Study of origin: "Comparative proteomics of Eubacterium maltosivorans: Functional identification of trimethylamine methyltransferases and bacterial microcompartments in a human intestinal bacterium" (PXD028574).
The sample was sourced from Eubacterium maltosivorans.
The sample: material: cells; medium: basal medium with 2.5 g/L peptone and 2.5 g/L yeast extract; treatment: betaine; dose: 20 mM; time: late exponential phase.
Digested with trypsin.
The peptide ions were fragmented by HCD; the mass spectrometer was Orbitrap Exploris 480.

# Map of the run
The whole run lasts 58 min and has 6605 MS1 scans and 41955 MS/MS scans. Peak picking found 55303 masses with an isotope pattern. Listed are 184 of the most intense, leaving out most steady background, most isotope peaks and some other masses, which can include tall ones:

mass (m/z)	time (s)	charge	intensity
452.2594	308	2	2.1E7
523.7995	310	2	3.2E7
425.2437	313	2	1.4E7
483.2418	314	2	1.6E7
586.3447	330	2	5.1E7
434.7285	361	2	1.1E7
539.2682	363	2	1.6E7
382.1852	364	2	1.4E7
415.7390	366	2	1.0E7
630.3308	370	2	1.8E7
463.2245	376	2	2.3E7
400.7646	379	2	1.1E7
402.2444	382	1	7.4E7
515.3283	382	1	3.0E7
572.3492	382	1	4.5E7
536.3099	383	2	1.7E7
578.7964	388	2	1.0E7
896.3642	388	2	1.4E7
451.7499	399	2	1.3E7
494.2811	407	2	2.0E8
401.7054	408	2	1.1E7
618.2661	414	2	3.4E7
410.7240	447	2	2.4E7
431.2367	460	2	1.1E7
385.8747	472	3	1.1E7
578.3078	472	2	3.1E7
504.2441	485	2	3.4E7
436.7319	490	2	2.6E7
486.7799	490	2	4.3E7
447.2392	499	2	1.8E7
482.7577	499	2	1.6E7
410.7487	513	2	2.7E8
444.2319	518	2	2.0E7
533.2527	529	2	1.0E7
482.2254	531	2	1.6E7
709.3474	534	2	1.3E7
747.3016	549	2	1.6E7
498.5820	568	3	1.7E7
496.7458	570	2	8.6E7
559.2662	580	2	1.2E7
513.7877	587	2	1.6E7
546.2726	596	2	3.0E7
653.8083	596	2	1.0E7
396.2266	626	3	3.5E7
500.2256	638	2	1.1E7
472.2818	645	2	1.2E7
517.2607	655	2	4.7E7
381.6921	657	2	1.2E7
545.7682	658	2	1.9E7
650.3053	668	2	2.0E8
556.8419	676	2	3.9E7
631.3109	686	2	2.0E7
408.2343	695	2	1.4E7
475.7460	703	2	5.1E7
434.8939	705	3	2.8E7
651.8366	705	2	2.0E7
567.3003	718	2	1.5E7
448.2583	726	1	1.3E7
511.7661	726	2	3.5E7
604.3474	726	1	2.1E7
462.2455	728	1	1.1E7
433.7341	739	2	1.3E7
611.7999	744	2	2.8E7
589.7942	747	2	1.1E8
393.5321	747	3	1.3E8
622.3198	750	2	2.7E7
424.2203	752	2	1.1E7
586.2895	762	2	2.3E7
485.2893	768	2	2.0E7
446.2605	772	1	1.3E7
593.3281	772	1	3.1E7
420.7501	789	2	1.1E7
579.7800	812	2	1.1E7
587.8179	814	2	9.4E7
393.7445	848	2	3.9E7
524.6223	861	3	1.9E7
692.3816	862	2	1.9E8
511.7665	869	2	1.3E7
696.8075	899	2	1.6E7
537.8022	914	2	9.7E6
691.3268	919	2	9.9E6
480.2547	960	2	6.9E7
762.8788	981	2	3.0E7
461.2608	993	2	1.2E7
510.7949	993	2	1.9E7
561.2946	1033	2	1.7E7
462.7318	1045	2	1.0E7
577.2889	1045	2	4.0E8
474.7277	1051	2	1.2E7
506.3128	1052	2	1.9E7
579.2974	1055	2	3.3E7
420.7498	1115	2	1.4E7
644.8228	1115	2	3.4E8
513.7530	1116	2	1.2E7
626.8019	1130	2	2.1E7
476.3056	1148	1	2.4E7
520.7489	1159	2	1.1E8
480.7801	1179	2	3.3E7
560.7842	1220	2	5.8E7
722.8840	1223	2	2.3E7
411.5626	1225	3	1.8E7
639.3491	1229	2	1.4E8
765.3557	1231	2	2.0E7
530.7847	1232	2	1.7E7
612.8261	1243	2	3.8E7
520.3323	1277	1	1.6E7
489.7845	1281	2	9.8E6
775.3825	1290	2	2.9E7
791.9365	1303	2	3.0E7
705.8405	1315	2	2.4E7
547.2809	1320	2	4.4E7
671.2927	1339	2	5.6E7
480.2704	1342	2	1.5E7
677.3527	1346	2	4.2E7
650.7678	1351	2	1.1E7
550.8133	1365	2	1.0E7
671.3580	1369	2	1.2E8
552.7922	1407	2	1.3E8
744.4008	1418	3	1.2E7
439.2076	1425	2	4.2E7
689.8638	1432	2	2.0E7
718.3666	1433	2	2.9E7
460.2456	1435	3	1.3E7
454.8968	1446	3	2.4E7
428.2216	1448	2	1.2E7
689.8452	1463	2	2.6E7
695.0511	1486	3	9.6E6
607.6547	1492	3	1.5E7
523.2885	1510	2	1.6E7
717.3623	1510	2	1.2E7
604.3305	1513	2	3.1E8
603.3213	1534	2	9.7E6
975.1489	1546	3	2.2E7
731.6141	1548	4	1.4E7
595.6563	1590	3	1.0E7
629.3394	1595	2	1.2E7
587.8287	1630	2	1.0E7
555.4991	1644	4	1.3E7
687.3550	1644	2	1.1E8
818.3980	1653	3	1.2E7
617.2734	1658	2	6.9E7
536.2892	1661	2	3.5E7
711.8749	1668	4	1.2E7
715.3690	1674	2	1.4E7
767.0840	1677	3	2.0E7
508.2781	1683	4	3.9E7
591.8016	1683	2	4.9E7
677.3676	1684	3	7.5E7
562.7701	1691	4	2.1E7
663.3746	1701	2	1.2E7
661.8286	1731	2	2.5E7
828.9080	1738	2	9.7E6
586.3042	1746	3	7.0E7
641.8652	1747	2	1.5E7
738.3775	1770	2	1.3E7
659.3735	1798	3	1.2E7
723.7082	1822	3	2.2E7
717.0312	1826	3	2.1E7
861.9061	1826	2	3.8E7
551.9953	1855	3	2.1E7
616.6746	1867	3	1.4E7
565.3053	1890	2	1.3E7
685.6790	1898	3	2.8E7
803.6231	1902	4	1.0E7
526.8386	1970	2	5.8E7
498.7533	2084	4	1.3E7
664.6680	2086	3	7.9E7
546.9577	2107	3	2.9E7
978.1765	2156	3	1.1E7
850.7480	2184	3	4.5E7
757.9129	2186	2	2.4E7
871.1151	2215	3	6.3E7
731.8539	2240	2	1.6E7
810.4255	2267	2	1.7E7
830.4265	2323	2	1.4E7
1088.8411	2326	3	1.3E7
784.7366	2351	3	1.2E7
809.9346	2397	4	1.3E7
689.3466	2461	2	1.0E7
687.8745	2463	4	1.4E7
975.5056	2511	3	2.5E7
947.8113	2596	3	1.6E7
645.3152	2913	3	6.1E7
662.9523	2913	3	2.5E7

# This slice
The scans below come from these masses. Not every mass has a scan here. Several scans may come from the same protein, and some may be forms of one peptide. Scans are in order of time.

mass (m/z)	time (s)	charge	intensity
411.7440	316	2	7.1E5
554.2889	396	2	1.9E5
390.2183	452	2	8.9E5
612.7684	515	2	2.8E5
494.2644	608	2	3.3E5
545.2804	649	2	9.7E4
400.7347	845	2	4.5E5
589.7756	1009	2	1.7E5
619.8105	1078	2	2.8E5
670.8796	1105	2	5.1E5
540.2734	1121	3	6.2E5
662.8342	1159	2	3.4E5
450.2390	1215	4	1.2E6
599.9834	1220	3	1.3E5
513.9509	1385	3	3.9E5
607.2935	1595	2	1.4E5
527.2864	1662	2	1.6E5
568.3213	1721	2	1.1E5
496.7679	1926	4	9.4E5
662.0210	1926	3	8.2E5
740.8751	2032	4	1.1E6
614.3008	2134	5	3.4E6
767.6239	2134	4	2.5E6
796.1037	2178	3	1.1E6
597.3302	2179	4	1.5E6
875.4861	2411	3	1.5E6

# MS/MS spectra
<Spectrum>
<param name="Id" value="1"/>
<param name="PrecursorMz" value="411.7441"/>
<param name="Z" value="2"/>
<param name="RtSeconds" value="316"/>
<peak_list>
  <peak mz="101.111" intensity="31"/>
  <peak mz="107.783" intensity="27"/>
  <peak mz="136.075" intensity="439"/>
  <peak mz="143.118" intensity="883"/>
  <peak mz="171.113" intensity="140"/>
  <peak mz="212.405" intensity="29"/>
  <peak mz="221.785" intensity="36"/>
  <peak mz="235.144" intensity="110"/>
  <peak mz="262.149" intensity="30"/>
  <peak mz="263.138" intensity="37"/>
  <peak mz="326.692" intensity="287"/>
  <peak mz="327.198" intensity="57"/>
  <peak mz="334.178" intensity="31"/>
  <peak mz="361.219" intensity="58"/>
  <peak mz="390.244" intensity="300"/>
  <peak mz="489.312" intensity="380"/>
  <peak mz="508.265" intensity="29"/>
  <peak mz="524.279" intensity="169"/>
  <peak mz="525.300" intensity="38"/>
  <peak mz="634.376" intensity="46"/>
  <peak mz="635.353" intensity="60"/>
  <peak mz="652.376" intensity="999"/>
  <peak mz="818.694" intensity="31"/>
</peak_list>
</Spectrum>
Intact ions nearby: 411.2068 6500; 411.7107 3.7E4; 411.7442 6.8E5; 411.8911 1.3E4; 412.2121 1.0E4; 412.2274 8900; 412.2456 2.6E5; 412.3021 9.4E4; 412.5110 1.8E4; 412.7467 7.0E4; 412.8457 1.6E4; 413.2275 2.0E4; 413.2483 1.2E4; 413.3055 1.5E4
Annotation:
* 136.075 = immonium Y
* 143.118 = a_2
* 171.113 = b_2
* 235.144 = internal YV-CO
* 263.138 = internal YV
* 326.692 = y_5(2+)
* 334.178 = b_3
* 390.244 = y_3
* 489.312 = y_4
* 635.353 = y_5-NH3
* 652.376 = y_5
Possible sequences:
* GIYVSRK (90%)
Source protein: S-ribosylhomocysteine lyase (CPZ25_007310, A0A4P9C6U7)

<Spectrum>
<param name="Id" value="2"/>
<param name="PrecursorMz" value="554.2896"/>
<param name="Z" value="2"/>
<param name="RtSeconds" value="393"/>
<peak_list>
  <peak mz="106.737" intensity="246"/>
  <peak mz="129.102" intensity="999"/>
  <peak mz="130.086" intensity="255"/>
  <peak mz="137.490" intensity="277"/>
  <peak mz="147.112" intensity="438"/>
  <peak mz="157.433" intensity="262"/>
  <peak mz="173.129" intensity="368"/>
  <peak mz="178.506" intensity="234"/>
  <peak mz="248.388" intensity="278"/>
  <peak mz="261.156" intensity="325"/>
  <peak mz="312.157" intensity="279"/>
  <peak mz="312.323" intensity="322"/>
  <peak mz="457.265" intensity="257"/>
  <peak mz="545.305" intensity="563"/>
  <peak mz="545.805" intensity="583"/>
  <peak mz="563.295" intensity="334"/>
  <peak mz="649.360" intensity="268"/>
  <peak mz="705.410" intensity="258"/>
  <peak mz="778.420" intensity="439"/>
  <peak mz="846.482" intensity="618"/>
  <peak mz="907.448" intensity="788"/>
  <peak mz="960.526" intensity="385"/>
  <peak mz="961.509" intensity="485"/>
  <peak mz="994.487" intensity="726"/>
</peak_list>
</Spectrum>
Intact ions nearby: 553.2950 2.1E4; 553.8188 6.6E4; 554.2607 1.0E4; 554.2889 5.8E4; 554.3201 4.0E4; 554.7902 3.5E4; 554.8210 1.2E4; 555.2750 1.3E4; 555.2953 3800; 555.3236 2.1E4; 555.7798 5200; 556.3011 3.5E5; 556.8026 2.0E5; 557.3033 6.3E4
Annotation:
* 129.102 = y_1-H2O
* 130.086 = y_1-NH3
* 147.112 = y_1
* 173.129 = a_2
* 312.157 = b_3-H2O
* 649.360 = y_6
* 778.420 = y_7
* 907.448 = y_8
* 994.487 = y_9
Possible sequences:
* LSEEMSGKVK (99%)
Source protein: Thioredoxin (trxA, A0A4P9C9U5)

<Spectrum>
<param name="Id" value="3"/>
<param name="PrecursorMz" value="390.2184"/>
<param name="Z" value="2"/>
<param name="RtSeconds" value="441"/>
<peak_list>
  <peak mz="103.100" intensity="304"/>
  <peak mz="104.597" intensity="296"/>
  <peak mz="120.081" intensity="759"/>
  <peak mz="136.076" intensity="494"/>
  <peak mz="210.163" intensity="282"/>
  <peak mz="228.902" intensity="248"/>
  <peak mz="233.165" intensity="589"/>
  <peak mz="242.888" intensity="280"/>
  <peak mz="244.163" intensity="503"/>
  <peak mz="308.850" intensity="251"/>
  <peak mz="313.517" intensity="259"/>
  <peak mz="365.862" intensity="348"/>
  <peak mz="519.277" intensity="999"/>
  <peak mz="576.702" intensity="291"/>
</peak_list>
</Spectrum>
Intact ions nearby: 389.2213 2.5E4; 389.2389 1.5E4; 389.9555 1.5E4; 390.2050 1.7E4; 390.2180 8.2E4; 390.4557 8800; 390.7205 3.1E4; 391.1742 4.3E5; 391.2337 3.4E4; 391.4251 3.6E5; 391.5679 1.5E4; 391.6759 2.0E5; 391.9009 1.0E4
Annotation:
* 120.081 = immonium F
* 233.165 = a_2
* 244.163 = y_2
* 519.277 = y_5
Possible sequences:
* FISTSPK (80%)
Source protein: Carbon monoxide dehydrogenase (cooS, A0A4P9CC47), if the peptide is right

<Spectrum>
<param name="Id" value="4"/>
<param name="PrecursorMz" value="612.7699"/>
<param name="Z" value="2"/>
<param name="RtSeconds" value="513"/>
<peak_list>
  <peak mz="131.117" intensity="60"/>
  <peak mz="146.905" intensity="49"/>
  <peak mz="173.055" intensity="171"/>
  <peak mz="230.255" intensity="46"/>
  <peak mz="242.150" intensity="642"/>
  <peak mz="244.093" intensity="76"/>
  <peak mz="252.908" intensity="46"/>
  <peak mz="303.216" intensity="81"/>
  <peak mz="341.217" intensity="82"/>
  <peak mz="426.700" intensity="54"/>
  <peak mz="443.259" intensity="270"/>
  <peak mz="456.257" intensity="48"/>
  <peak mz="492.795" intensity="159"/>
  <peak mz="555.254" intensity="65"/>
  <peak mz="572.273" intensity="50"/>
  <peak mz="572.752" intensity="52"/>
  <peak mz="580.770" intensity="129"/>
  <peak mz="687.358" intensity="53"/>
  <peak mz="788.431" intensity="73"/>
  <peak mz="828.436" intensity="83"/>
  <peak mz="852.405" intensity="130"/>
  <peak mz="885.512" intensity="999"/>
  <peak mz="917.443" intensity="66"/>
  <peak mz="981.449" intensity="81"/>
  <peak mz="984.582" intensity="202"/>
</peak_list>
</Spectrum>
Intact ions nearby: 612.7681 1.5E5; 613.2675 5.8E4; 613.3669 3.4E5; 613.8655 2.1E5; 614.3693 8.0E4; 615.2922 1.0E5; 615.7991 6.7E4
Annotation:
* 173.055 = b_2
* 244.093 = b_3
* 303.216 = y_2
* 426.700 = y_6(2+)
* 555.254 = y_9(2+)
* 580.770 = p-CH4SO(2+)
* 687.358 = y_5-CH4SO
* 852.405 = y_6
* 917.443 = y_7-CH4SO
* 981.449 = y_7
Possible sequences:
* DGAETM[Oxidation]WDRK (98%)
Source protein: Carbon monoxide dehydrogenase (cooS, A0A4P9CC47)

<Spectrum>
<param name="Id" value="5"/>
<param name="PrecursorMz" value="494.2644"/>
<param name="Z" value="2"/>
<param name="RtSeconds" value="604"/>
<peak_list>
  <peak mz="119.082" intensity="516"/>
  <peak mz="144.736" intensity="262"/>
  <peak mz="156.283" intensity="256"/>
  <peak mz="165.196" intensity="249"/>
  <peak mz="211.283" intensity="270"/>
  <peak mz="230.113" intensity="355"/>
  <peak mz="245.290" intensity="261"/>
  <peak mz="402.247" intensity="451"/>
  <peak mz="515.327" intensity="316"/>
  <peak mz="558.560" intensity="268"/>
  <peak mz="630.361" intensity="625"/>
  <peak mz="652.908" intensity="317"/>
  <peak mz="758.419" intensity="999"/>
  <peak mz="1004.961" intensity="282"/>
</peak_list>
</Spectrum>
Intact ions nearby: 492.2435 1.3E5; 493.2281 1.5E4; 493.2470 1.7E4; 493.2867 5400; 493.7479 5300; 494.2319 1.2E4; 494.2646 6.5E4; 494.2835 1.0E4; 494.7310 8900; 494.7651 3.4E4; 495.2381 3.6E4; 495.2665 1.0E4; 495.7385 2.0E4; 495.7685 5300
Annotation:
* 230.113 = b_2
* 402.247 = y_3
* 515.327 = y_4
* 630.361 = y_5
* 758.419 = y_6
Possible sequences:
* TQQDILNR (99%)
Source protein: Trimethylamine methyltransferase (CPZ25_013745, A0A4P9C9T2)

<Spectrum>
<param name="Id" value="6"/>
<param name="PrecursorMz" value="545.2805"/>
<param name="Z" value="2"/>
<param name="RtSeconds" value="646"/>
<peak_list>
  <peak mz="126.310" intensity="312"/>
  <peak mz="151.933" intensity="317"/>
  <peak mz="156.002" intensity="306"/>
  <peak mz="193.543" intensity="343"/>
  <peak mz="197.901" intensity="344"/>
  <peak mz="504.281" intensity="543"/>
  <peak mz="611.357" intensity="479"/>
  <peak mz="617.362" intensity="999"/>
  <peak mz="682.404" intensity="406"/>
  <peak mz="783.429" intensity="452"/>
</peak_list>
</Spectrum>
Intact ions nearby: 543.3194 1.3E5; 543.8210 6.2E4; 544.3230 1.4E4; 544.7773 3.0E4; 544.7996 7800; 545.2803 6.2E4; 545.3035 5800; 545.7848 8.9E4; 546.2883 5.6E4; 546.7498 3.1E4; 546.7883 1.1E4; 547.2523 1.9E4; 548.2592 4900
Annotation:
* 504.281 = y_4
* 617.362 = y_5
Possible sequences:
* DGSNVIVTER (60%)
Source protein: Desmoglein-1 (DSG1, Q02413, Homo sapiens), a common contaminant, if the peptide is right

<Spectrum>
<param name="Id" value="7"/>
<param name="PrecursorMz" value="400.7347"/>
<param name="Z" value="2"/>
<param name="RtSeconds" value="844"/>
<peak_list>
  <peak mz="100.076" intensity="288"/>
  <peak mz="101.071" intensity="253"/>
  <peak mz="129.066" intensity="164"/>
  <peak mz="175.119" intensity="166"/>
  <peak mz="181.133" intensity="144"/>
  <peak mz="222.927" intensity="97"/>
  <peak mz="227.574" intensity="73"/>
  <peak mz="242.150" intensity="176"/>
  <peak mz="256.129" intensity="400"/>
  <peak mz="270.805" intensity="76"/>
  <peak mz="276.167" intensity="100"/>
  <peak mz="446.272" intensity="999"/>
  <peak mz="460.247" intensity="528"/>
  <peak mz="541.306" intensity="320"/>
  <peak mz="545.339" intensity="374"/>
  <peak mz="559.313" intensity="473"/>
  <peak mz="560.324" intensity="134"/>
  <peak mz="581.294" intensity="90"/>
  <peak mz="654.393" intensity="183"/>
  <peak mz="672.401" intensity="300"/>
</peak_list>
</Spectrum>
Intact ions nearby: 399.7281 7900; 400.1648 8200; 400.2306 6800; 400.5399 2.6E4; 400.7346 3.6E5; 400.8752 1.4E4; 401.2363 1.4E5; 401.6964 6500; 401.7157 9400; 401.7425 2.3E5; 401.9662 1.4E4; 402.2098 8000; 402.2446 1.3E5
Annotation:
* 101.071 = a_1
* 175.119 = y_1
* 242.150 = b_2
* 541.306 = y_5-H2O
* 559.313 = y_5
* 654.393 = y_6-H2O
* 672.401 = y_6
Possible sequences:
* QLAAELR (45%)
Source protein: PhzF family phenazine biosynthesis protein (CPZ25_019950, A0A4P9CFE3), if the peptide is right

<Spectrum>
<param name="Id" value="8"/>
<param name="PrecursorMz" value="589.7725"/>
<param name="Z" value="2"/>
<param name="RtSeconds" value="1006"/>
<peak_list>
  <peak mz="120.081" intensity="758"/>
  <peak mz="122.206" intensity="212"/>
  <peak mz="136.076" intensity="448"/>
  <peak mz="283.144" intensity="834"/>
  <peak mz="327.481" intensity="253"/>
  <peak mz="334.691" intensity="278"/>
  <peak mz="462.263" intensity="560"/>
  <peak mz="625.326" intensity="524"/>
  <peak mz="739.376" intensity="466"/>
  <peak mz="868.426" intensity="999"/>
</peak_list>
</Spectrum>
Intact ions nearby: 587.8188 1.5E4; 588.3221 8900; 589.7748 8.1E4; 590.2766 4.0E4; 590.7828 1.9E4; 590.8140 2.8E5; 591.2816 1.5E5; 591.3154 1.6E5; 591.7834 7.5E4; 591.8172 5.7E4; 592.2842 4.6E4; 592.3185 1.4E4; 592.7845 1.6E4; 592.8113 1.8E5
Annotation:
* 120.081 = immonium F
* 136.076 = immonium Y
* 283.144 = a_2
* 462.263 = y_4
* 625.326 = y_5
* 739.376 = y_6
* 868.426 = y_7
Possible sequences:
* FYENYVSTR (90%)
Source protein: Trimethylamine methyltransferase (CPZ25_013745, A0A4P9C9T2)

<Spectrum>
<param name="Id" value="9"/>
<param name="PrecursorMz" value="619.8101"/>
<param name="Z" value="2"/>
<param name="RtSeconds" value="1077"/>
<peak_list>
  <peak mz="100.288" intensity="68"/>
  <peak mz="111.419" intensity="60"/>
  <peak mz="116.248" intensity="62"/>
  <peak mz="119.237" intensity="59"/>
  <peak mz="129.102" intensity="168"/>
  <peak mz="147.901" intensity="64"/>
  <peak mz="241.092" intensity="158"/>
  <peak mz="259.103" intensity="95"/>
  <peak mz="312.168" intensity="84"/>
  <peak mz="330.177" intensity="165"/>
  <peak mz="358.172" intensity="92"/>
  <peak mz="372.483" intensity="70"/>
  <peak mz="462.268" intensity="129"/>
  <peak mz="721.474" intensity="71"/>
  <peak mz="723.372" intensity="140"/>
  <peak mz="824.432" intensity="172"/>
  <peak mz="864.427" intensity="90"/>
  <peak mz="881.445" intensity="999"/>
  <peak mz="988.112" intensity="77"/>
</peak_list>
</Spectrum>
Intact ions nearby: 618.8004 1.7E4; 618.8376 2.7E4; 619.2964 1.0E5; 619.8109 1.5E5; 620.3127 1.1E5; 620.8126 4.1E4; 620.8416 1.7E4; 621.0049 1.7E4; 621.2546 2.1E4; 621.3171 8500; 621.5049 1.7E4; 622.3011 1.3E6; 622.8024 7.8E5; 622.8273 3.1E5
Annotation:
* 241.092 = b_4-H2O
* 259.103 = b_4
* 330.177 = a_5
* 358.172 = b_5
* 462.268 = y_4
* 723.372 = y_6
* 824.432 = y_7
* 864.427 = y_8-NH3
* 881.445 = y_8
Possible sequences:
* GGSGVGTNFSSLR (90%)
Source protein: Vitamin B12-dependent ribonucleotide reductase (CPZ25_002855, A0A4P9C4M6)

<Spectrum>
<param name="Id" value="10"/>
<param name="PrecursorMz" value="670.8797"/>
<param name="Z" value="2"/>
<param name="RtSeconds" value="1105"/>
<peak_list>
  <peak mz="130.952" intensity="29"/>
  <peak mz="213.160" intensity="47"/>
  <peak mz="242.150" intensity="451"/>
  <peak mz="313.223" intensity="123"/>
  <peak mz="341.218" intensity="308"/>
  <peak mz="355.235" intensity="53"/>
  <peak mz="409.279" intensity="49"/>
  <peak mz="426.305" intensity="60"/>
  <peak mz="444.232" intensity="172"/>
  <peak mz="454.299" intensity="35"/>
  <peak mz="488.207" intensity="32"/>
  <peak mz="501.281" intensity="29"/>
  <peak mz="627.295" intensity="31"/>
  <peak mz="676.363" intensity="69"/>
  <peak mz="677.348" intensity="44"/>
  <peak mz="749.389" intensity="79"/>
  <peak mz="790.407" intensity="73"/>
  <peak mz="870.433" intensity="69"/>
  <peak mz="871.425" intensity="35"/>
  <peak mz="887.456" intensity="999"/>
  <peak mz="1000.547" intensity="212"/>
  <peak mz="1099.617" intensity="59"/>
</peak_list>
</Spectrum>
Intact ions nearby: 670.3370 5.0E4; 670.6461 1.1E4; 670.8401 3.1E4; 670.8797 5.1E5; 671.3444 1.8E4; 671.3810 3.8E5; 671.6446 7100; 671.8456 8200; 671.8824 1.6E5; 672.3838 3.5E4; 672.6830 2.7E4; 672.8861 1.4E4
Annotation:
* 213.160 = internal IV
* 242.150 = b_3
* 313.223 = a_4
* 341.218 = b_4
* 426.305 = a_5
* 444.232 = y_9(2+)
* 454.299 = b_5
* 676.363 = y_7
* 790.407 = y_8
* 870.433 = y_9-NH3
* 887.456 = y_9
* 1000.547 = y_10
* 1099.617 = y_11
Possible sequences:
* GAIVLPNGTGNTVK (90%)
Source protein: Large ribosomal subunit protein uL1 (rplA, A0A4P9CC81)

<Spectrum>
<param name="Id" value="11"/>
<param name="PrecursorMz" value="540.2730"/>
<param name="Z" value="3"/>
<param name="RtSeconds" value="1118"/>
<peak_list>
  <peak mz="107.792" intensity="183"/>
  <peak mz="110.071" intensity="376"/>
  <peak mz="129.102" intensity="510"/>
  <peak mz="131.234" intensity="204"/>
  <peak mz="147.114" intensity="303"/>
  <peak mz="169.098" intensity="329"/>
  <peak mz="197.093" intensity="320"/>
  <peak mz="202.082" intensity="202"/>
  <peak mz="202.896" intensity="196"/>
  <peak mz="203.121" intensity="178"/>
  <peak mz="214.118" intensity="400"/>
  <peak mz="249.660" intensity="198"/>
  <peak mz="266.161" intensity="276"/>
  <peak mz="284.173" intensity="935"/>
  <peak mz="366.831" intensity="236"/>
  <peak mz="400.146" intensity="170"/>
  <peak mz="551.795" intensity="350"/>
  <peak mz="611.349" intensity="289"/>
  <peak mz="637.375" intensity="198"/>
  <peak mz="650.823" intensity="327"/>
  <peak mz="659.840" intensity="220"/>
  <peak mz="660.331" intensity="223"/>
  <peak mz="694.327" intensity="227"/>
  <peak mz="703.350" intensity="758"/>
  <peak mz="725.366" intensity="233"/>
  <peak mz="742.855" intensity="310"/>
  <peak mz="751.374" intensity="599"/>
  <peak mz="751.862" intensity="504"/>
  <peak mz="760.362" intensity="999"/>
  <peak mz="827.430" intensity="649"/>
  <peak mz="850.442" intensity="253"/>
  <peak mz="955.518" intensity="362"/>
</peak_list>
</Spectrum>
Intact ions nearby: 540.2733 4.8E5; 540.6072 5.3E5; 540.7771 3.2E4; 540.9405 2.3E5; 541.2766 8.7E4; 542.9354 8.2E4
Annotation:
* 110.071 = immonium H
* 129.102 = y_1-H2O
* 147.114 = y_1
* 197.093 = b_2-NH3
* 202.082 = internal NS
* 214.118 = b_2
* 266.161 = y_2-H2O
* 284.173 = y_2
* 551.795 = y_9(2+)
* 611.349 = y_5
* 650.823 = y_11-H2O(2+)
* 659.840 = y_11(2+)
* 703.350 = y_12(2+)
* 751.374 = y_13-H2O(2+)
* 751.862 = y_13-NH3(2+)
* 760.362 = y_13(2+)
* 827.430 = y_7
* 955.518 = y_8
Possible sequences:
* VNSSEFKSEVLDHK (99%)
Source protein: Thioredoxin (trxA, A0A4P9C9U5)

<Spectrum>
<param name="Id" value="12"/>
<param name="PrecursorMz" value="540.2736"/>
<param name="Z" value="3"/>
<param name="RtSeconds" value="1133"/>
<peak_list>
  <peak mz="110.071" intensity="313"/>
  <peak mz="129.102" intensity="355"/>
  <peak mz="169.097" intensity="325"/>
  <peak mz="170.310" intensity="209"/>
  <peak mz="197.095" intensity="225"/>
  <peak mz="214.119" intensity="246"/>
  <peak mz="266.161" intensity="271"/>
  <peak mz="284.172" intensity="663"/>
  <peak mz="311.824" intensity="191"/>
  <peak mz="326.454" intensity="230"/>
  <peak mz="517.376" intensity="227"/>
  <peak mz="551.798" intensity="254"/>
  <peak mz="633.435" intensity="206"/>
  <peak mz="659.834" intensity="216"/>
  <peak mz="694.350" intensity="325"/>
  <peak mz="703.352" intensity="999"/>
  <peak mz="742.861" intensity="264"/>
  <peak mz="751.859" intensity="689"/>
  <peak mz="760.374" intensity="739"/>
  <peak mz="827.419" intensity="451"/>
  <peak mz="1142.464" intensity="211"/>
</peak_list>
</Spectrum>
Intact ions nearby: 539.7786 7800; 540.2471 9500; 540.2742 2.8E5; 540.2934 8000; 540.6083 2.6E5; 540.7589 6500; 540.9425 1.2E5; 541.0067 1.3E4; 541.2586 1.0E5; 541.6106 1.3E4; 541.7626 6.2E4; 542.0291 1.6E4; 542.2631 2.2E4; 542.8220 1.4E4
The same precursor as scan 11 and at about the same time. Shared peaks include that scan's b_2, y_2, y_7, y_9(2+), y_11(2+), y_12(2+) and y_13(2+).
Annotation:
* 110.071 = immonium H
* 129.102 = y_1-H2O
* 197.095 = b_2-NH3
* 214.119 = b_2
* 266.161 = y_2-H2O
* 284.172 = y_2
* 551.798 = y_9(2+)
* 659.834 = y_11(2+)
* 694.350 = y_12-H2O(2+)
* 703.352 = y_12(2+)
* 751.859 = y_13-NH3(2+)
* 760.374 = y_13(2+)
* 827.419 = y_7
Possible sequences:
* VNSSEFKSEVLDHK (90%)
Source protein: Thioredoxin (trxA, A0A4P9C9U5)

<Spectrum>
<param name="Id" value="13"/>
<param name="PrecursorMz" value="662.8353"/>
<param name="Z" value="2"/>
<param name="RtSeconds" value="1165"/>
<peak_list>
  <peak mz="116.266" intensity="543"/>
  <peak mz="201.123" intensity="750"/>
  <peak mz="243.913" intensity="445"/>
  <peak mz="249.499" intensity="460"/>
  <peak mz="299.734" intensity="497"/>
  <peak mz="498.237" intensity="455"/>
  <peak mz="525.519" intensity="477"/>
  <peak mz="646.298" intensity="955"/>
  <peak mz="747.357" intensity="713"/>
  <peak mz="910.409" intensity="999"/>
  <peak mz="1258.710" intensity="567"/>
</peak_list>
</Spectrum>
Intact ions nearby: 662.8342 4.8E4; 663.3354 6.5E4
Annotation:
* 201.123 = b_2
* 646.298 = y_6
* 747.357 = y_7
* 910.409 = y_8
Possible sequences:
* SLTIYTPDGETK (90%)
Source protein: Trimethylamine methyltransferase (CPZ25_013745, A0A4P9C9T2)

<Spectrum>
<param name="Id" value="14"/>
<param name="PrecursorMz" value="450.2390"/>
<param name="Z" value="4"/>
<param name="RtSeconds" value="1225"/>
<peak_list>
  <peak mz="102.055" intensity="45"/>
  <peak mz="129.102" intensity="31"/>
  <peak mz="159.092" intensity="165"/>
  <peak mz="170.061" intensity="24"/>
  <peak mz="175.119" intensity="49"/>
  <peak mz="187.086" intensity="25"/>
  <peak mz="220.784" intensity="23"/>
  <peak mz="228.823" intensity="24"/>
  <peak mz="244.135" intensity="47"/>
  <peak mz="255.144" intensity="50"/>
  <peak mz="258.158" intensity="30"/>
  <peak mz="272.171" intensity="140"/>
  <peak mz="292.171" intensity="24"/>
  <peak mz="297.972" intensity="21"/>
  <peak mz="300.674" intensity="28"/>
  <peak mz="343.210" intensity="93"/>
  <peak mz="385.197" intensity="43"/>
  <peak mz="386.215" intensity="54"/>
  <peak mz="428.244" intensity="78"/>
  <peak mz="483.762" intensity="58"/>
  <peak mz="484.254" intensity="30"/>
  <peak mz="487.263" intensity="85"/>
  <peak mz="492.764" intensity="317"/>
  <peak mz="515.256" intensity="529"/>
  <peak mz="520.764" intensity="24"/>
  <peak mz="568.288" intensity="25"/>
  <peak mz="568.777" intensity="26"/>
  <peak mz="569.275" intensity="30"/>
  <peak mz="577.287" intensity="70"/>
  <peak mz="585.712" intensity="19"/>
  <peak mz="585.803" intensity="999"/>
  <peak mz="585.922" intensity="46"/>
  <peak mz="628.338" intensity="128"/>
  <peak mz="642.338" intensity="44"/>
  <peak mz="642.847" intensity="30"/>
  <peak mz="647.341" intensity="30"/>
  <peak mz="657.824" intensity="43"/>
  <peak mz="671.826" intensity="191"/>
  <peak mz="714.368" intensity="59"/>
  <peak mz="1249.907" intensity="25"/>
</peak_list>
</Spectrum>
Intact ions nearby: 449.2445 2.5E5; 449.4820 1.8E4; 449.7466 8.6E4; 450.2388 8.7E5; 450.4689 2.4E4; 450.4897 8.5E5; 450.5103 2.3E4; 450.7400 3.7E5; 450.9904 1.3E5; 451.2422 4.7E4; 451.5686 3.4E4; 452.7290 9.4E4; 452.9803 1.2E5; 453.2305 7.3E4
Annotation:
* 102.055 = immonium E
* 159.092 = immonium W
* 175.119 = y_1
* 255.144 = y_2-NH3
* 258.158 = b_2
* 272.171 = y_2
* 343.210 = y_3
* 386.215 = b_3
* 428.244 = y_7(2+)
* 483.762 = y_8-H2O(2+)
* 484.254 = y_8-NH3(2+)
* 487.263 = a_4
* 492.764 = y_8(2+)
* 515.256 = b_4
* 577.287 = y_9-NH3(2+)
* 585.803 = y_9(2+)
* 628.338 = b_5
* 642.338 = y_10(2+)
* 671.826 = b_10(2+)
Possible sequences:
* TRQEIWERENIAPR (99%)
Source protein: Carbon monoxide dehydrogenase (cooS, A0A4P9CC47)

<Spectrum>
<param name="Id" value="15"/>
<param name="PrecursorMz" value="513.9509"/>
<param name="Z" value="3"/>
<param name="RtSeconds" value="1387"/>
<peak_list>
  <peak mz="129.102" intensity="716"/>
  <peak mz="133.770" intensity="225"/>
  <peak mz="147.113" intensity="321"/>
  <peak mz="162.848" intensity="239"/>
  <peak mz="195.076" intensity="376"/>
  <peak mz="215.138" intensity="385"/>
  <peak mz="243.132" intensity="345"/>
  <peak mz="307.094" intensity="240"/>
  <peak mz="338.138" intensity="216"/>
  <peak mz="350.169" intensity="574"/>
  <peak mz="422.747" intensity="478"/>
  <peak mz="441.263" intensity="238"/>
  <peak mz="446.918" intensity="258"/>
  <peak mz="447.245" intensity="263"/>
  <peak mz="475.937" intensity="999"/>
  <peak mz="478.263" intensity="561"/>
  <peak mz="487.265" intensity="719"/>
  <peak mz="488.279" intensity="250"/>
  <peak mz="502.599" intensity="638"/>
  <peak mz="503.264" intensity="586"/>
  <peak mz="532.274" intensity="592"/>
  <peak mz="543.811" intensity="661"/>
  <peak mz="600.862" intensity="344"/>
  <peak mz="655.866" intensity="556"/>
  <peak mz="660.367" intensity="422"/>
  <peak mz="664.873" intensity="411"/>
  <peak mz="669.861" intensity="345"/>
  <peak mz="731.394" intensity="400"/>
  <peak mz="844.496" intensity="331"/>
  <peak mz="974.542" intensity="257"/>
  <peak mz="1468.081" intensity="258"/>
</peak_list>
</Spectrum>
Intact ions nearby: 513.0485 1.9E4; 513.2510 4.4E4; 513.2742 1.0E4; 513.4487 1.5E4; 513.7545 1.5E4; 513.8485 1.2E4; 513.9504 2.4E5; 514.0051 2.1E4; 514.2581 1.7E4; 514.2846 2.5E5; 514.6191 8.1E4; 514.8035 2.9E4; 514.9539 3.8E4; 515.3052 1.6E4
Annotation:
* 129.102 = y_1-H2O
* 147.113 = y_1
* 195.076 = b_2-NH3
* 215.138 = internal EL-CO
* 243.132 = internal EL
* 422.747 = y_8(2+)
* 475.937 = y_13(3+)
* 478.263 = y_9-H2O(2+)
* 487.265 = y_9(2+)
* 532.274 = y_5
* 543.811 = y_10(2+)
* 655.866 = y_12-H2O(2+)
* 660.367 = y_6
* 664.873 = y_12(2+)
Possible sequences:
* NPELIELAKEQGAK (99%)
Source protein: Carbon monoxide dehydrogenase (cooS, A0A4P9CC47)

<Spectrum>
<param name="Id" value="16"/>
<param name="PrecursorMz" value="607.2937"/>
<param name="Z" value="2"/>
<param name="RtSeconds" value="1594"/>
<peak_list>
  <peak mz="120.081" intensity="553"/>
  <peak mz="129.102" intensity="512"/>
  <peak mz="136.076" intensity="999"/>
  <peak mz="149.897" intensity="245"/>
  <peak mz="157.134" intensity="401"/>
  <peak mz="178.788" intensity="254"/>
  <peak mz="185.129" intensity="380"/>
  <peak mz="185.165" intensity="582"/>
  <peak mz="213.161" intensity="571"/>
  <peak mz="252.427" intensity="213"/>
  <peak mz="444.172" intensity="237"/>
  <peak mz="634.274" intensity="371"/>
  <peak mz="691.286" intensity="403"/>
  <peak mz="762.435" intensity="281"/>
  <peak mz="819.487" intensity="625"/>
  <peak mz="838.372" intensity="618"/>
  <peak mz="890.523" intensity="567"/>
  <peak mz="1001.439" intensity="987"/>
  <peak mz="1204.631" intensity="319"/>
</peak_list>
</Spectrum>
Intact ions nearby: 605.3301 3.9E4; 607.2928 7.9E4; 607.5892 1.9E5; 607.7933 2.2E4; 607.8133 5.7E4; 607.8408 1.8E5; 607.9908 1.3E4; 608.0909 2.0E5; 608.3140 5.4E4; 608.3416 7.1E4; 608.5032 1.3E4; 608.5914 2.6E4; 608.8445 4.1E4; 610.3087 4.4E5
Annotation:
* 120.081 = immonium F
* 136.076 = immonium Y
* 185.165 = a_2
* 213.161 = b_2
* 634.274 = y_5
* 838.372 = y_7
* 1001.439 = y_8
Possible sequences:
* IVYFGPMGC[Propionamide]R (35%)
Source protein: S-ribosylhomocysteine lyase (CPZ25_007310, A0A4P9C6U7), if the peptide is right

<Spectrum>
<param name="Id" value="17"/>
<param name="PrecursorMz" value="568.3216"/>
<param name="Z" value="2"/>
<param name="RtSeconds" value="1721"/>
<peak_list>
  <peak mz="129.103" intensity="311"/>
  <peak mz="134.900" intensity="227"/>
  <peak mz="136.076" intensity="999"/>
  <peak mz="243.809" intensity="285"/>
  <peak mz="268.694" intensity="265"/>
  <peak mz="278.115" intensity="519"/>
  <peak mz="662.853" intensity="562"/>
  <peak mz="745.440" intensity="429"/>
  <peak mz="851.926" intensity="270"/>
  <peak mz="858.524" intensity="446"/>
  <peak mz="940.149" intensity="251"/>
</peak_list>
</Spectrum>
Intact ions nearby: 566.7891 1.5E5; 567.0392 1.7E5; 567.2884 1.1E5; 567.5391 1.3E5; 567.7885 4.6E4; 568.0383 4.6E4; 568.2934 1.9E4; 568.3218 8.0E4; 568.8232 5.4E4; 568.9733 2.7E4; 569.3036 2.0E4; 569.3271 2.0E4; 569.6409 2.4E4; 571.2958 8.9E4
Annotation:
* 129.103 = y_1-H2O
* 136.076 = immonium Y
* 278.115 = b_2
* 745.440 = y_7
* 858.524 = y_8
Possible sequences:
* YNLSDGILLK (60%)
Source protein: Probable nicotinate-nucleotide pyrophosphorylase [carboxylating] (nadC, A0A4P9C6X5), if the peptide is right

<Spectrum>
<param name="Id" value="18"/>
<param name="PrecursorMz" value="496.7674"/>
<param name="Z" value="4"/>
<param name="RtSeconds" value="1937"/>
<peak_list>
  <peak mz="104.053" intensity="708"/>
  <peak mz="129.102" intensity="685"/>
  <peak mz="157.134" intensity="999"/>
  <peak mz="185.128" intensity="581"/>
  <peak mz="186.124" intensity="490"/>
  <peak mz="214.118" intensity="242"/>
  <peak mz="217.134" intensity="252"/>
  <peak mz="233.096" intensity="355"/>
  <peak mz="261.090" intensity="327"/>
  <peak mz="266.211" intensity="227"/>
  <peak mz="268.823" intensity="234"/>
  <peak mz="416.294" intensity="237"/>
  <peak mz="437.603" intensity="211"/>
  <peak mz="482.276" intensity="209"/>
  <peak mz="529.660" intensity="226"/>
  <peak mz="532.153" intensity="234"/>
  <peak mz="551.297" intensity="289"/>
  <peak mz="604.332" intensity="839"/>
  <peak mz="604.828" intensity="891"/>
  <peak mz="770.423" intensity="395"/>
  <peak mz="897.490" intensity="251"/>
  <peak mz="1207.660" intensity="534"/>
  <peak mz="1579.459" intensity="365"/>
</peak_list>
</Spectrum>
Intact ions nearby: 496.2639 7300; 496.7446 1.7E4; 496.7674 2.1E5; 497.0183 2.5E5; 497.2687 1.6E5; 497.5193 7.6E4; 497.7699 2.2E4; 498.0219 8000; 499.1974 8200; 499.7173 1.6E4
Annotation:
* 104.053 = immonium M
* 157.134 = a_2
* 185.128 = b_2
* 186.124 = internal GK
* 233.096 = internal ME-CO
* 261.090 = internal ME
* 416.294 = y_3
* 482.276 = y_8(2+)
* 604.332 = y_10(2+)
* 604.828 = y_10(2+) 13C
* 770.423 = y_13(2+)
* 1207.660 = y_10
Possible sequences:
* ALMEFGKPFGTQNFLKR (90%)
Source protein: Carbon monoxide dehydrogenase (cooS, A0A4P9CC47)

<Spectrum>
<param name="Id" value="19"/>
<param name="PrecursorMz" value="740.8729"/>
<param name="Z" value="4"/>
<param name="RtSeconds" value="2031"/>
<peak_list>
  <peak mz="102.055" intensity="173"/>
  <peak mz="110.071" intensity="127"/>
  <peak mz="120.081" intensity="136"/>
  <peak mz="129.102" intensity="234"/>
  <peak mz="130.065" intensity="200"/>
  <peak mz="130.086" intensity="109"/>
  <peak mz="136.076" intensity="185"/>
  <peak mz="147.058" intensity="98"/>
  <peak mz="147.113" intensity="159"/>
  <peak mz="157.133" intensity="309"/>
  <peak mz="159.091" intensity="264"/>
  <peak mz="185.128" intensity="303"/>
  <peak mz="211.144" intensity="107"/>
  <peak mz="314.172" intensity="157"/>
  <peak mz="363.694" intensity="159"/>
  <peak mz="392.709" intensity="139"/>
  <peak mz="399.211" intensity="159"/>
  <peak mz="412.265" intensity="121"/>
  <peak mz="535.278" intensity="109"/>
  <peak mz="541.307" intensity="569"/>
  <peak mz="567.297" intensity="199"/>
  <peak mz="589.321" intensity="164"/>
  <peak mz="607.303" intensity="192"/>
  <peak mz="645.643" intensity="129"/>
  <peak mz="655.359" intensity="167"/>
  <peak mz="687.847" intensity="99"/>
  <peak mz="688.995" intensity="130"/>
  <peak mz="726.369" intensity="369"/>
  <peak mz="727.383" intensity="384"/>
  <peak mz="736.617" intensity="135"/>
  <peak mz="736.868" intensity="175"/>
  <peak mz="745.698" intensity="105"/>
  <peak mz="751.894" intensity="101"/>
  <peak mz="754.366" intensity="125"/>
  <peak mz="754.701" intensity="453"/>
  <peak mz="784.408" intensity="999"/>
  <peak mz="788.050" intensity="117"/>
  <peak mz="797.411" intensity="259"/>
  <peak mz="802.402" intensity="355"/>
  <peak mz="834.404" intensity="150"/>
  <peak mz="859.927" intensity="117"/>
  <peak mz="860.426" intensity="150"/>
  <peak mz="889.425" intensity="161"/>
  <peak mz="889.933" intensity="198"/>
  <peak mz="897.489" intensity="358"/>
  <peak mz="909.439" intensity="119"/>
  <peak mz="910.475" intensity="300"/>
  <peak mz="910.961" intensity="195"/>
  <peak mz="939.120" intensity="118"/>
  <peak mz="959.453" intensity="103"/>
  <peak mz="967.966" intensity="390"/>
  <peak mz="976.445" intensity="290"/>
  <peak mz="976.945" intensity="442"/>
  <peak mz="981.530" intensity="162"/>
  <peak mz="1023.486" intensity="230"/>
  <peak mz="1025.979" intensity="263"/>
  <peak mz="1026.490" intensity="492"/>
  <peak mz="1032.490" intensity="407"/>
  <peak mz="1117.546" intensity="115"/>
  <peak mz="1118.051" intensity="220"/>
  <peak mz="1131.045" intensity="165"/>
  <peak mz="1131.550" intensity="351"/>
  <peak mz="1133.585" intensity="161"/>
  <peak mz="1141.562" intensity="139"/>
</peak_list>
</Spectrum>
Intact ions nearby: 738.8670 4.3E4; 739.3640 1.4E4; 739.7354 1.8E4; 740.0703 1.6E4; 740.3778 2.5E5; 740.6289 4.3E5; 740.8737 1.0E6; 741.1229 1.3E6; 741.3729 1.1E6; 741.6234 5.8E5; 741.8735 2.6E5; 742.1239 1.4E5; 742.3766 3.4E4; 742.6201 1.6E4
Annotation:
* 102.055 = immonium E
* 110.071 = immonium H
* 129.102 = y_1-H2O
* 130.086 = y_1-NH3
* 136.076 = immonium Y
* 147.113 = y_1
* 157.133 = internal IA-CO
* 159.091 = immonium W
* 185.128 = internal IA
* 314.172 = internal ELA
* 363.694 = y_6(2+)
* 392.709 = b_7(2+)
* 399.211 = y_7(2+)
* 412.265 = b_4
* 535.278 = y_14(3+)
* 541.307 = b_5
* 589.321 = y_5
* 607.303 = y_16(3+)
* 645.643 = y_17(3+)
* 687.847 = y_12(2+)
* 726.369 = y_6
* 727.383 = b_6
* 736.617 = p-NH3(4+)
* 736.868 = p-NH3(4+) 13C
* 745.698 = b_20(3+)
* 751.894 = y_13(2+)
* 784.408 = b_7
* 797.411 = y_7
* 834.404 = b_22(3+)
* 859.927 = y_15(2+)
* 860.426 = y_15(2+) 13C
* 897.489 = b_8
* 959.453 = y_17-NH3(2+)
* 967.966 = y_17(2+)
* 981.530 = y_9
* 1023.486 = y_18-H2O(2+)
* 1025.979 = b_18(2+)
* 1026.490 = b_18(2+) 13C
* 1032.490 = y_18(2+)
* 1117.546 = y_20(2+)
* 1118.051 = b_20(2+)
* 1141.562 = b_10
Possible sequences:
* RIAAEWGLEDTDTKETYALAHELAEK (99%)
Source protein: Carbon monoxide dehydrogenase (cooS, A0A4P9CC47)

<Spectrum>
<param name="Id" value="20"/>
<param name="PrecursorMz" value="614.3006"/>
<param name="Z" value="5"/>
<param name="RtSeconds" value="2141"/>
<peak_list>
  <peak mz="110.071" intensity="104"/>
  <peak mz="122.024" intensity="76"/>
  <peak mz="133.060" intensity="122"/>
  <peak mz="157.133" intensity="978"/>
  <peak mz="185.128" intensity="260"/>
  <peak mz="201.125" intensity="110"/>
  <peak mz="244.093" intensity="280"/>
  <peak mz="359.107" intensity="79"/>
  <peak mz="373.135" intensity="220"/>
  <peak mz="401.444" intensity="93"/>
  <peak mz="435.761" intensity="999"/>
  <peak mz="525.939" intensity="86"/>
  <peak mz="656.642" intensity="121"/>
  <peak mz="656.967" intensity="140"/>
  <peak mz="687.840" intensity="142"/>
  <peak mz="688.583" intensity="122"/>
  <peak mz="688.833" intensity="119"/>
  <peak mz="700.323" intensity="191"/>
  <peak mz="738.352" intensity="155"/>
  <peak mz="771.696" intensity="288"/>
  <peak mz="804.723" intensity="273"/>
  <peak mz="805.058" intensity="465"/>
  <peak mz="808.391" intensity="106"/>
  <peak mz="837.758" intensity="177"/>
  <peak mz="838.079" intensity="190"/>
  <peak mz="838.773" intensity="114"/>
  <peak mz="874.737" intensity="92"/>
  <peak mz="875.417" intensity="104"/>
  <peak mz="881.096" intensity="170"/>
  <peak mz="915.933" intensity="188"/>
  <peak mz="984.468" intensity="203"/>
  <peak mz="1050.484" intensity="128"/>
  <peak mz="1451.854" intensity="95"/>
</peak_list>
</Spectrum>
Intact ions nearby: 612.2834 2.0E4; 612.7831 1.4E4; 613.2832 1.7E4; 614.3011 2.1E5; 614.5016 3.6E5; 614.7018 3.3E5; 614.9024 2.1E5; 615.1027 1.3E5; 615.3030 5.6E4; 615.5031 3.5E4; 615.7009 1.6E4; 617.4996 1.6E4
Annotation:
* 110.071 = immonium H
* 157.133 = a_2
* 185.128 = b_2
* 201.125 = internal VT
* 244.093 = internal DQ
* 373.135 = internal DQE
* 435.761 = y_7(2+)
* 656.642 = y_17(3+)
* 687.840 = y_12(2+)
* 700.323 = y_18(3+)
* 771.696 = y_20(3+)
* 804.723 = y_21(3+)
* 805.058 = y_21(3+) 13C
* 915.933 = y_16(2+)
* 984.468 = y_17(2+)
Possible sequences:
* AIDQEVVTLMHSTHMGC[Propionamide]ASDPESILRR (35%)
Source protein: Carbon monoxide dehydrogenase (cooS, A0A4P9CC47), if the peptide is right

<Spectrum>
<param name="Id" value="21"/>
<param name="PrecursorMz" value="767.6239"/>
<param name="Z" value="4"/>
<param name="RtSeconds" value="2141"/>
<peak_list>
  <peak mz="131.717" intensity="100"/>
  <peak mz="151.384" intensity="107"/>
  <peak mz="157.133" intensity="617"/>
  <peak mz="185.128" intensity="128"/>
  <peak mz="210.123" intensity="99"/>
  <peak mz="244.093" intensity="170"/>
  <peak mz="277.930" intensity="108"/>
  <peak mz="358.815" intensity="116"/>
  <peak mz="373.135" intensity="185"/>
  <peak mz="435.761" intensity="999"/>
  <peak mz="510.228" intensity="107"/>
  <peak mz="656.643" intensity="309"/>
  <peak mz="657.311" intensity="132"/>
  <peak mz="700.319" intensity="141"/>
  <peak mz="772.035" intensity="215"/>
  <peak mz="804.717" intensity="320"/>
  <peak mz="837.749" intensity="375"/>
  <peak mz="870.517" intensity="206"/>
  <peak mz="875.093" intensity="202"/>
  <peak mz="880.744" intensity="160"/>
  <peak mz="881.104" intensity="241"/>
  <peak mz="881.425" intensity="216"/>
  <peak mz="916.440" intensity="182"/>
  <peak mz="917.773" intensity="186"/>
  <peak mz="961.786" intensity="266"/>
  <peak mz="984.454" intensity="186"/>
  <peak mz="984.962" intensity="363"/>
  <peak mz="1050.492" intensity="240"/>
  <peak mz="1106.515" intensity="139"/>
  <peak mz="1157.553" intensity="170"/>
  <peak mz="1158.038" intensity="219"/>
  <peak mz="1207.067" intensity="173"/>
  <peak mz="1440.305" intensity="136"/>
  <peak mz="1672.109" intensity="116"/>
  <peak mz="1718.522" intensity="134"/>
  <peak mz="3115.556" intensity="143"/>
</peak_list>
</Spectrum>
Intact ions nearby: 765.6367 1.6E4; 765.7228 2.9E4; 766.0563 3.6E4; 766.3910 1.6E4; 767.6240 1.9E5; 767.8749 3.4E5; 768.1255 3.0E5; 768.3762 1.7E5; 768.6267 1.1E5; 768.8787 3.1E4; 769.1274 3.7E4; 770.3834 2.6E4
Annotation:
* 157.133 = a_2
* 185.128 = b_2
* 244.093 = internal DQ
* 373.135 = internal DQE
* 435.761 = y_7(2+)
* 656.643 = y_17(3+)
* 700.319 = y_18(3+)
* 804.717 = y_21(3+)
* 837.749 = y_22(3+)
* 870.517 = y_7
* 880.744 = y_23(3+)
* 961.786 = y_25(3+)
* 984.454 = y_17(2+)
* 984.962 = y_17(2+) 13C
* 1106.515 = y_19(2+)
Possible sequences:
* AIDQEVVTLMHSTHMGC[Propionamide]ASDPESILRR (35%)
Source protein: Carbon monoxide dehydrogenase (cooS, A0A4P9CC47), if the peptide is right

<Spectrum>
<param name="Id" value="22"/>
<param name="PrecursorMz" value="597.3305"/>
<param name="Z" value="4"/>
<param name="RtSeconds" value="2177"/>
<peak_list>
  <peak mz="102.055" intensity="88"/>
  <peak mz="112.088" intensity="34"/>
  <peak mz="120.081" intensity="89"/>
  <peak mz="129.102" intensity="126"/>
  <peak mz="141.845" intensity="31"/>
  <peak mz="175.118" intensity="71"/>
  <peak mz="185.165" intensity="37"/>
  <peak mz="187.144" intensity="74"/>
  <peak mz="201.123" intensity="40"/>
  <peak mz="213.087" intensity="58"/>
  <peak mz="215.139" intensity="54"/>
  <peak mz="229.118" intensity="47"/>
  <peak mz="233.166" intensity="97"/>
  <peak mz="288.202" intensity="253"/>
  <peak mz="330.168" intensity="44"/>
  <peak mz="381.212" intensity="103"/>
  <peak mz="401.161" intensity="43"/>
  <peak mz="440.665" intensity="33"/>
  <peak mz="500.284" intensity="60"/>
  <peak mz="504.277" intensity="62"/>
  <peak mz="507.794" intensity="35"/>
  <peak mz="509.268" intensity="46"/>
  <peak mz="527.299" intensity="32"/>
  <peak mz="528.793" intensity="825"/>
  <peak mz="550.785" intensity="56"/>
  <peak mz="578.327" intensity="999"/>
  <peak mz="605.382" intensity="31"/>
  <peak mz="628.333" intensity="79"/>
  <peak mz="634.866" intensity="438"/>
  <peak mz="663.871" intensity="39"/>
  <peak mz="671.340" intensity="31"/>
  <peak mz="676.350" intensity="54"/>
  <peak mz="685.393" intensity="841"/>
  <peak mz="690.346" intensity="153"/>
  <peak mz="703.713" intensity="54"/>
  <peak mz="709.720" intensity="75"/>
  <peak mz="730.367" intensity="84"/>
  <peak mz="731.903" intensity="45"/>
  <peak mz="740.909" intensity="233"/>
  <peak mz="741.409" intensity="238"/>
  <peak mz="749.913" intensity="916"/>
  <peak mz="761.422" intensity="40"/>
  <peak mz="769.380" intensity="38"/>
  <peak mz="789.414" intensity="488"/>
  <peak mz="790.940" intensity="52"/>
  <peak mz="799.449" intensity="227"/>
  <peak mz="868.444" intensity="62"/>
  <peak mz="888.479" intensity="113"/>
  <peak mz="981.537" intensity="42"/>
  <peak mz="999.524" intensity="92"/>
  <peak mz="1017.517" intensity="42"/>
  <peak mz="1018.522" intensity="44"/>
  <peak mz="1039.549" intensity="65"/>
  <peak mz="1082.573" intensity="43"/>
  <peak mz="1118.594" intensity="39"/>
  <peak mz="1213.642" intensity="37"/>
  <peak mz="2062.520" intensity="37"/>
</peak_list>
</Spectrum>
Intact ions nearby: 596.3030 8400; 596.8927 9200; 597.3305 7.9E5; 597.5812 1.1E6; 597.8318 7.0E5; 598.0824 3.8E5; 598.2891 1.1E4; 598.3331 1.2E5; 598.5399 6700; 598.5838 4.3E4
Annotation:
* 102.055 = immonium E
* 112.088 = immonium R-NH3
* 120.081 = immonium F
* 175.118 = y_1
* 187.144 = internal TL-CO
* 201.123 = internal EV-CO
* 215.139 = internal TL
* 229.118 = internal EV
* 233.166 = a_2
* 288.202 = y_2
* 330.168 = internal VET
* 500.284 = y_8(2+)
* 504.277 = b_4
* 509.268 = b_9(2+)
* 528.793 = y_9(2+)
* 550.785 = b_10-H2O(2+)
* 578.327 = y_10(2+)
* 634.866 = y_11(2+)
* 685.393 = y_12(2+)
* 690.346 = b_6
* 730.367 = y_6
* 740.909 = y_13-H2O(2+)
* 741.409 = y_13-NH3(2+)
* 749.913 = y_13(2+)
* 761.422 = a_7
* 789.414 = b_7
* 790.940 = y_14-NH3(2+)
* 799.449 = y_14(2+)
* 888.479 = b_8
* 981.537 = y_8-H2O
* 999.524 = y_18(2+)
* 1017.517 = b_9
* 1018.522 = b_9 13C
* 1039.549 = y_9-NH3
* 1213.642 = b_11-H2O
Possible sequences:
* LFKDGEVVETLVGLRPESELR (99%)
Source protein: Thioredoxin (trxA, A0A4P9C9U5)

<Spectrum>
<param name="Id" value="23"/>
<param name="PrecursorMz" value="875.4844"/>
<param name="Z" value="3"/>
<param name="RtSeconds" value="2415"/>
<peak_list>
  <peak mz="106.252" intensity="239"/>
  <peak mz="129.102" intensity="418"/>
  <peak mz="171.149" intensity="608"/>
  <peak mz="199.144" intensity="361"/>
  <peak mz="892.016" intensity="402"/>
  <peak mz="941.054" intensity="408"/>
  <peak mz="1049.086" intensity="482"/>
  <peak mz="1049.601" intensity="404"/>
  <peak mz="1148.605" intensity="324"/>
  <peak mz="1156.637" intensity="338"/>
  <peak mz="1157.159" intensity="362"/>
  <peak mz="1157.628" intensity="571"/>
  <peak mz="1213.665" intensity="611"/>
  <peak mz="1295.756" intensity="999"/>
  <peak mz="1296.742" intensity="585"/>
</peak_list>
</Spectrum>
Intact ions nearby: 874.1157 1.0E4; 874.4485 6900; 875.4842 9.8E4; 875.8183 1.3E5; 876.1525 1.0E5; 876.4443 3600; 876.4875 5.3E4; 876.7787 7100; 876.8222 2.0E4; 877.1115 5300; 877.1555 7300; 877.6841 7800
Annotation:
* 171.149 = a_2
* 199.144 = b_2
* 941.054 = y_18(2+)
* 1049.086 = y_20(2+)
* 1156.637 = y_22(2+)
* 1213.665 = y_23(2+)
* 1295.756 = y_12
Possible sequences:
* VVNSQTDVTGTVKPLGDLVWAGVLR (60%)
Source protein: Carbon monoxide dehydrogenase (cooS, A0A4P9CC47), if the peptide is right

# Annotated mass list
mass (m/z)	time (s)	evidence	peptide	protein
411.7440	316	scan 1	GIYVSRK	S-ribosylhomocysteine lyase (A0A4P9C6U7)
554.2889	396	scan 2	LSEEMSGKVK	trxA
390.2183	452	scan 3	FISTSPK (uncertain)	cooS, if the peptide is right
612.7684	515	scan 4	DGAETM[Oxidation]WDRK	cooS
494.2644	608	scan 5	TQQDILNR	Trimethylamine methyltransferase (A0A4P9C9T2)
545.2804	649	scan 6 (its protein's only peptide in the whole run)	DGSNVIVTER (uncertain)	DSG1 of Homo sapiens, a contaminant, if the peptide is right (rests on one peptide)
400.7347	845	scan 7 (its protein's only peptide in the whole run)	QLAAELR (only a guess)	PhzF family phenazine biosynthesis protein (A0A4P9CFE3), if the peptide is right (rests on one peptide)
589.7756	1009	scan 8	FYENYVSTR	Trimethylamine methyltransferase (A0A4P9C9T2)
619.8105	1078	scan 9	GGSGVGTNFSSLR	Vitamin B12-dependent ribonucleotide reductase (A0A4P9C4M6)
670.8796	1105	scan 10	GAIVLPNGTGNTVK	rplA
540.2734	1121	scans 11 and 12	VNSSEFKSEVLDHK	trxA
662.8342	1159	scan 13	SLTIYTPDGETK	Trimethylamine methyltransferase (A0A4P9C9T2)
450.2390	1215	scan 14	TRQEIWERENIAPR	cooS
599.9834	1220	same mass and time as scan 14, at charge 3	TRQEIWERENIAPR	cooS
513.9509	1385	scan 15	NPELIELAKEQGAK	cooS
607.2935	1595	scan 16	IVYFGPMGC[Propionamide]R (only a guess)	S-ribosylhomocysteine lyase (A0A4P9C6U7), if the peptide is right
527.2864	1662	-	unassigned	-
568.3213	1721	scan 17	YNLSDGILLK (uncertain)	nadC, if the peptide is right
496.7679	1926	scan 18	ALMEFGKPFGTQNFLKR	cooS
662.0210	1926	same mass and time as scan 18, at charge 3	ALMEFGKPFGTQNFLKR	cooS
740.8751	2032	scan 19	RIAAEWGLEDTDTKETYALAHELAEK	cooS
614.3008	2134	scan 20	AIDQEVVTLMHSTHMGC[Propionamide]ASDPESILRR (only a guess)	cooS, if the peptide is right
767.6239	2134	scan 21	AIDQEVVTLMHSTHMGC[Propionamide]ASDPESILRR (only a guess)	cooS, if the peptide is right
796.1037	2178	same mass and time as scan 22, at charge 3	LFKDGEVVETLVGLRPESELR	trxA
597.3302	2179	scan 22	LFKDGEVVETLVGLRPESELR	trxA
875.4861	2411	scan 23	VVNSQTDVTGTVKPLGDLVWAGVLR (uncertain)	cooS, if the peptide is right

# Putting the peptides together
- Scans 2, 11, 12 and 22: 3 peptides of Thioredoxin (trxA, A0A4P9C9U5). These scans cover residues 5-18, 43-52 and 78-98 of its 107 residues.
- Scans 4, 14, 15, 18 and 19: 5 peptides of Carbon monoxide dehydrogenase (cooS, A0A4P9CC47). These scans cover residues 22-31, 123-165, 169-182 and 274-287 of its 631 residues. Scans 3, 20, 21 and 23 may belong here too.
- Scans 5, 8 and 13: 3 peptides of Trimethylamine methyltransferase (CPZ25_013745, A0A4P9C9T2). These scans cover residues 7-15, 73-84 and 470-477 of its 485 residues.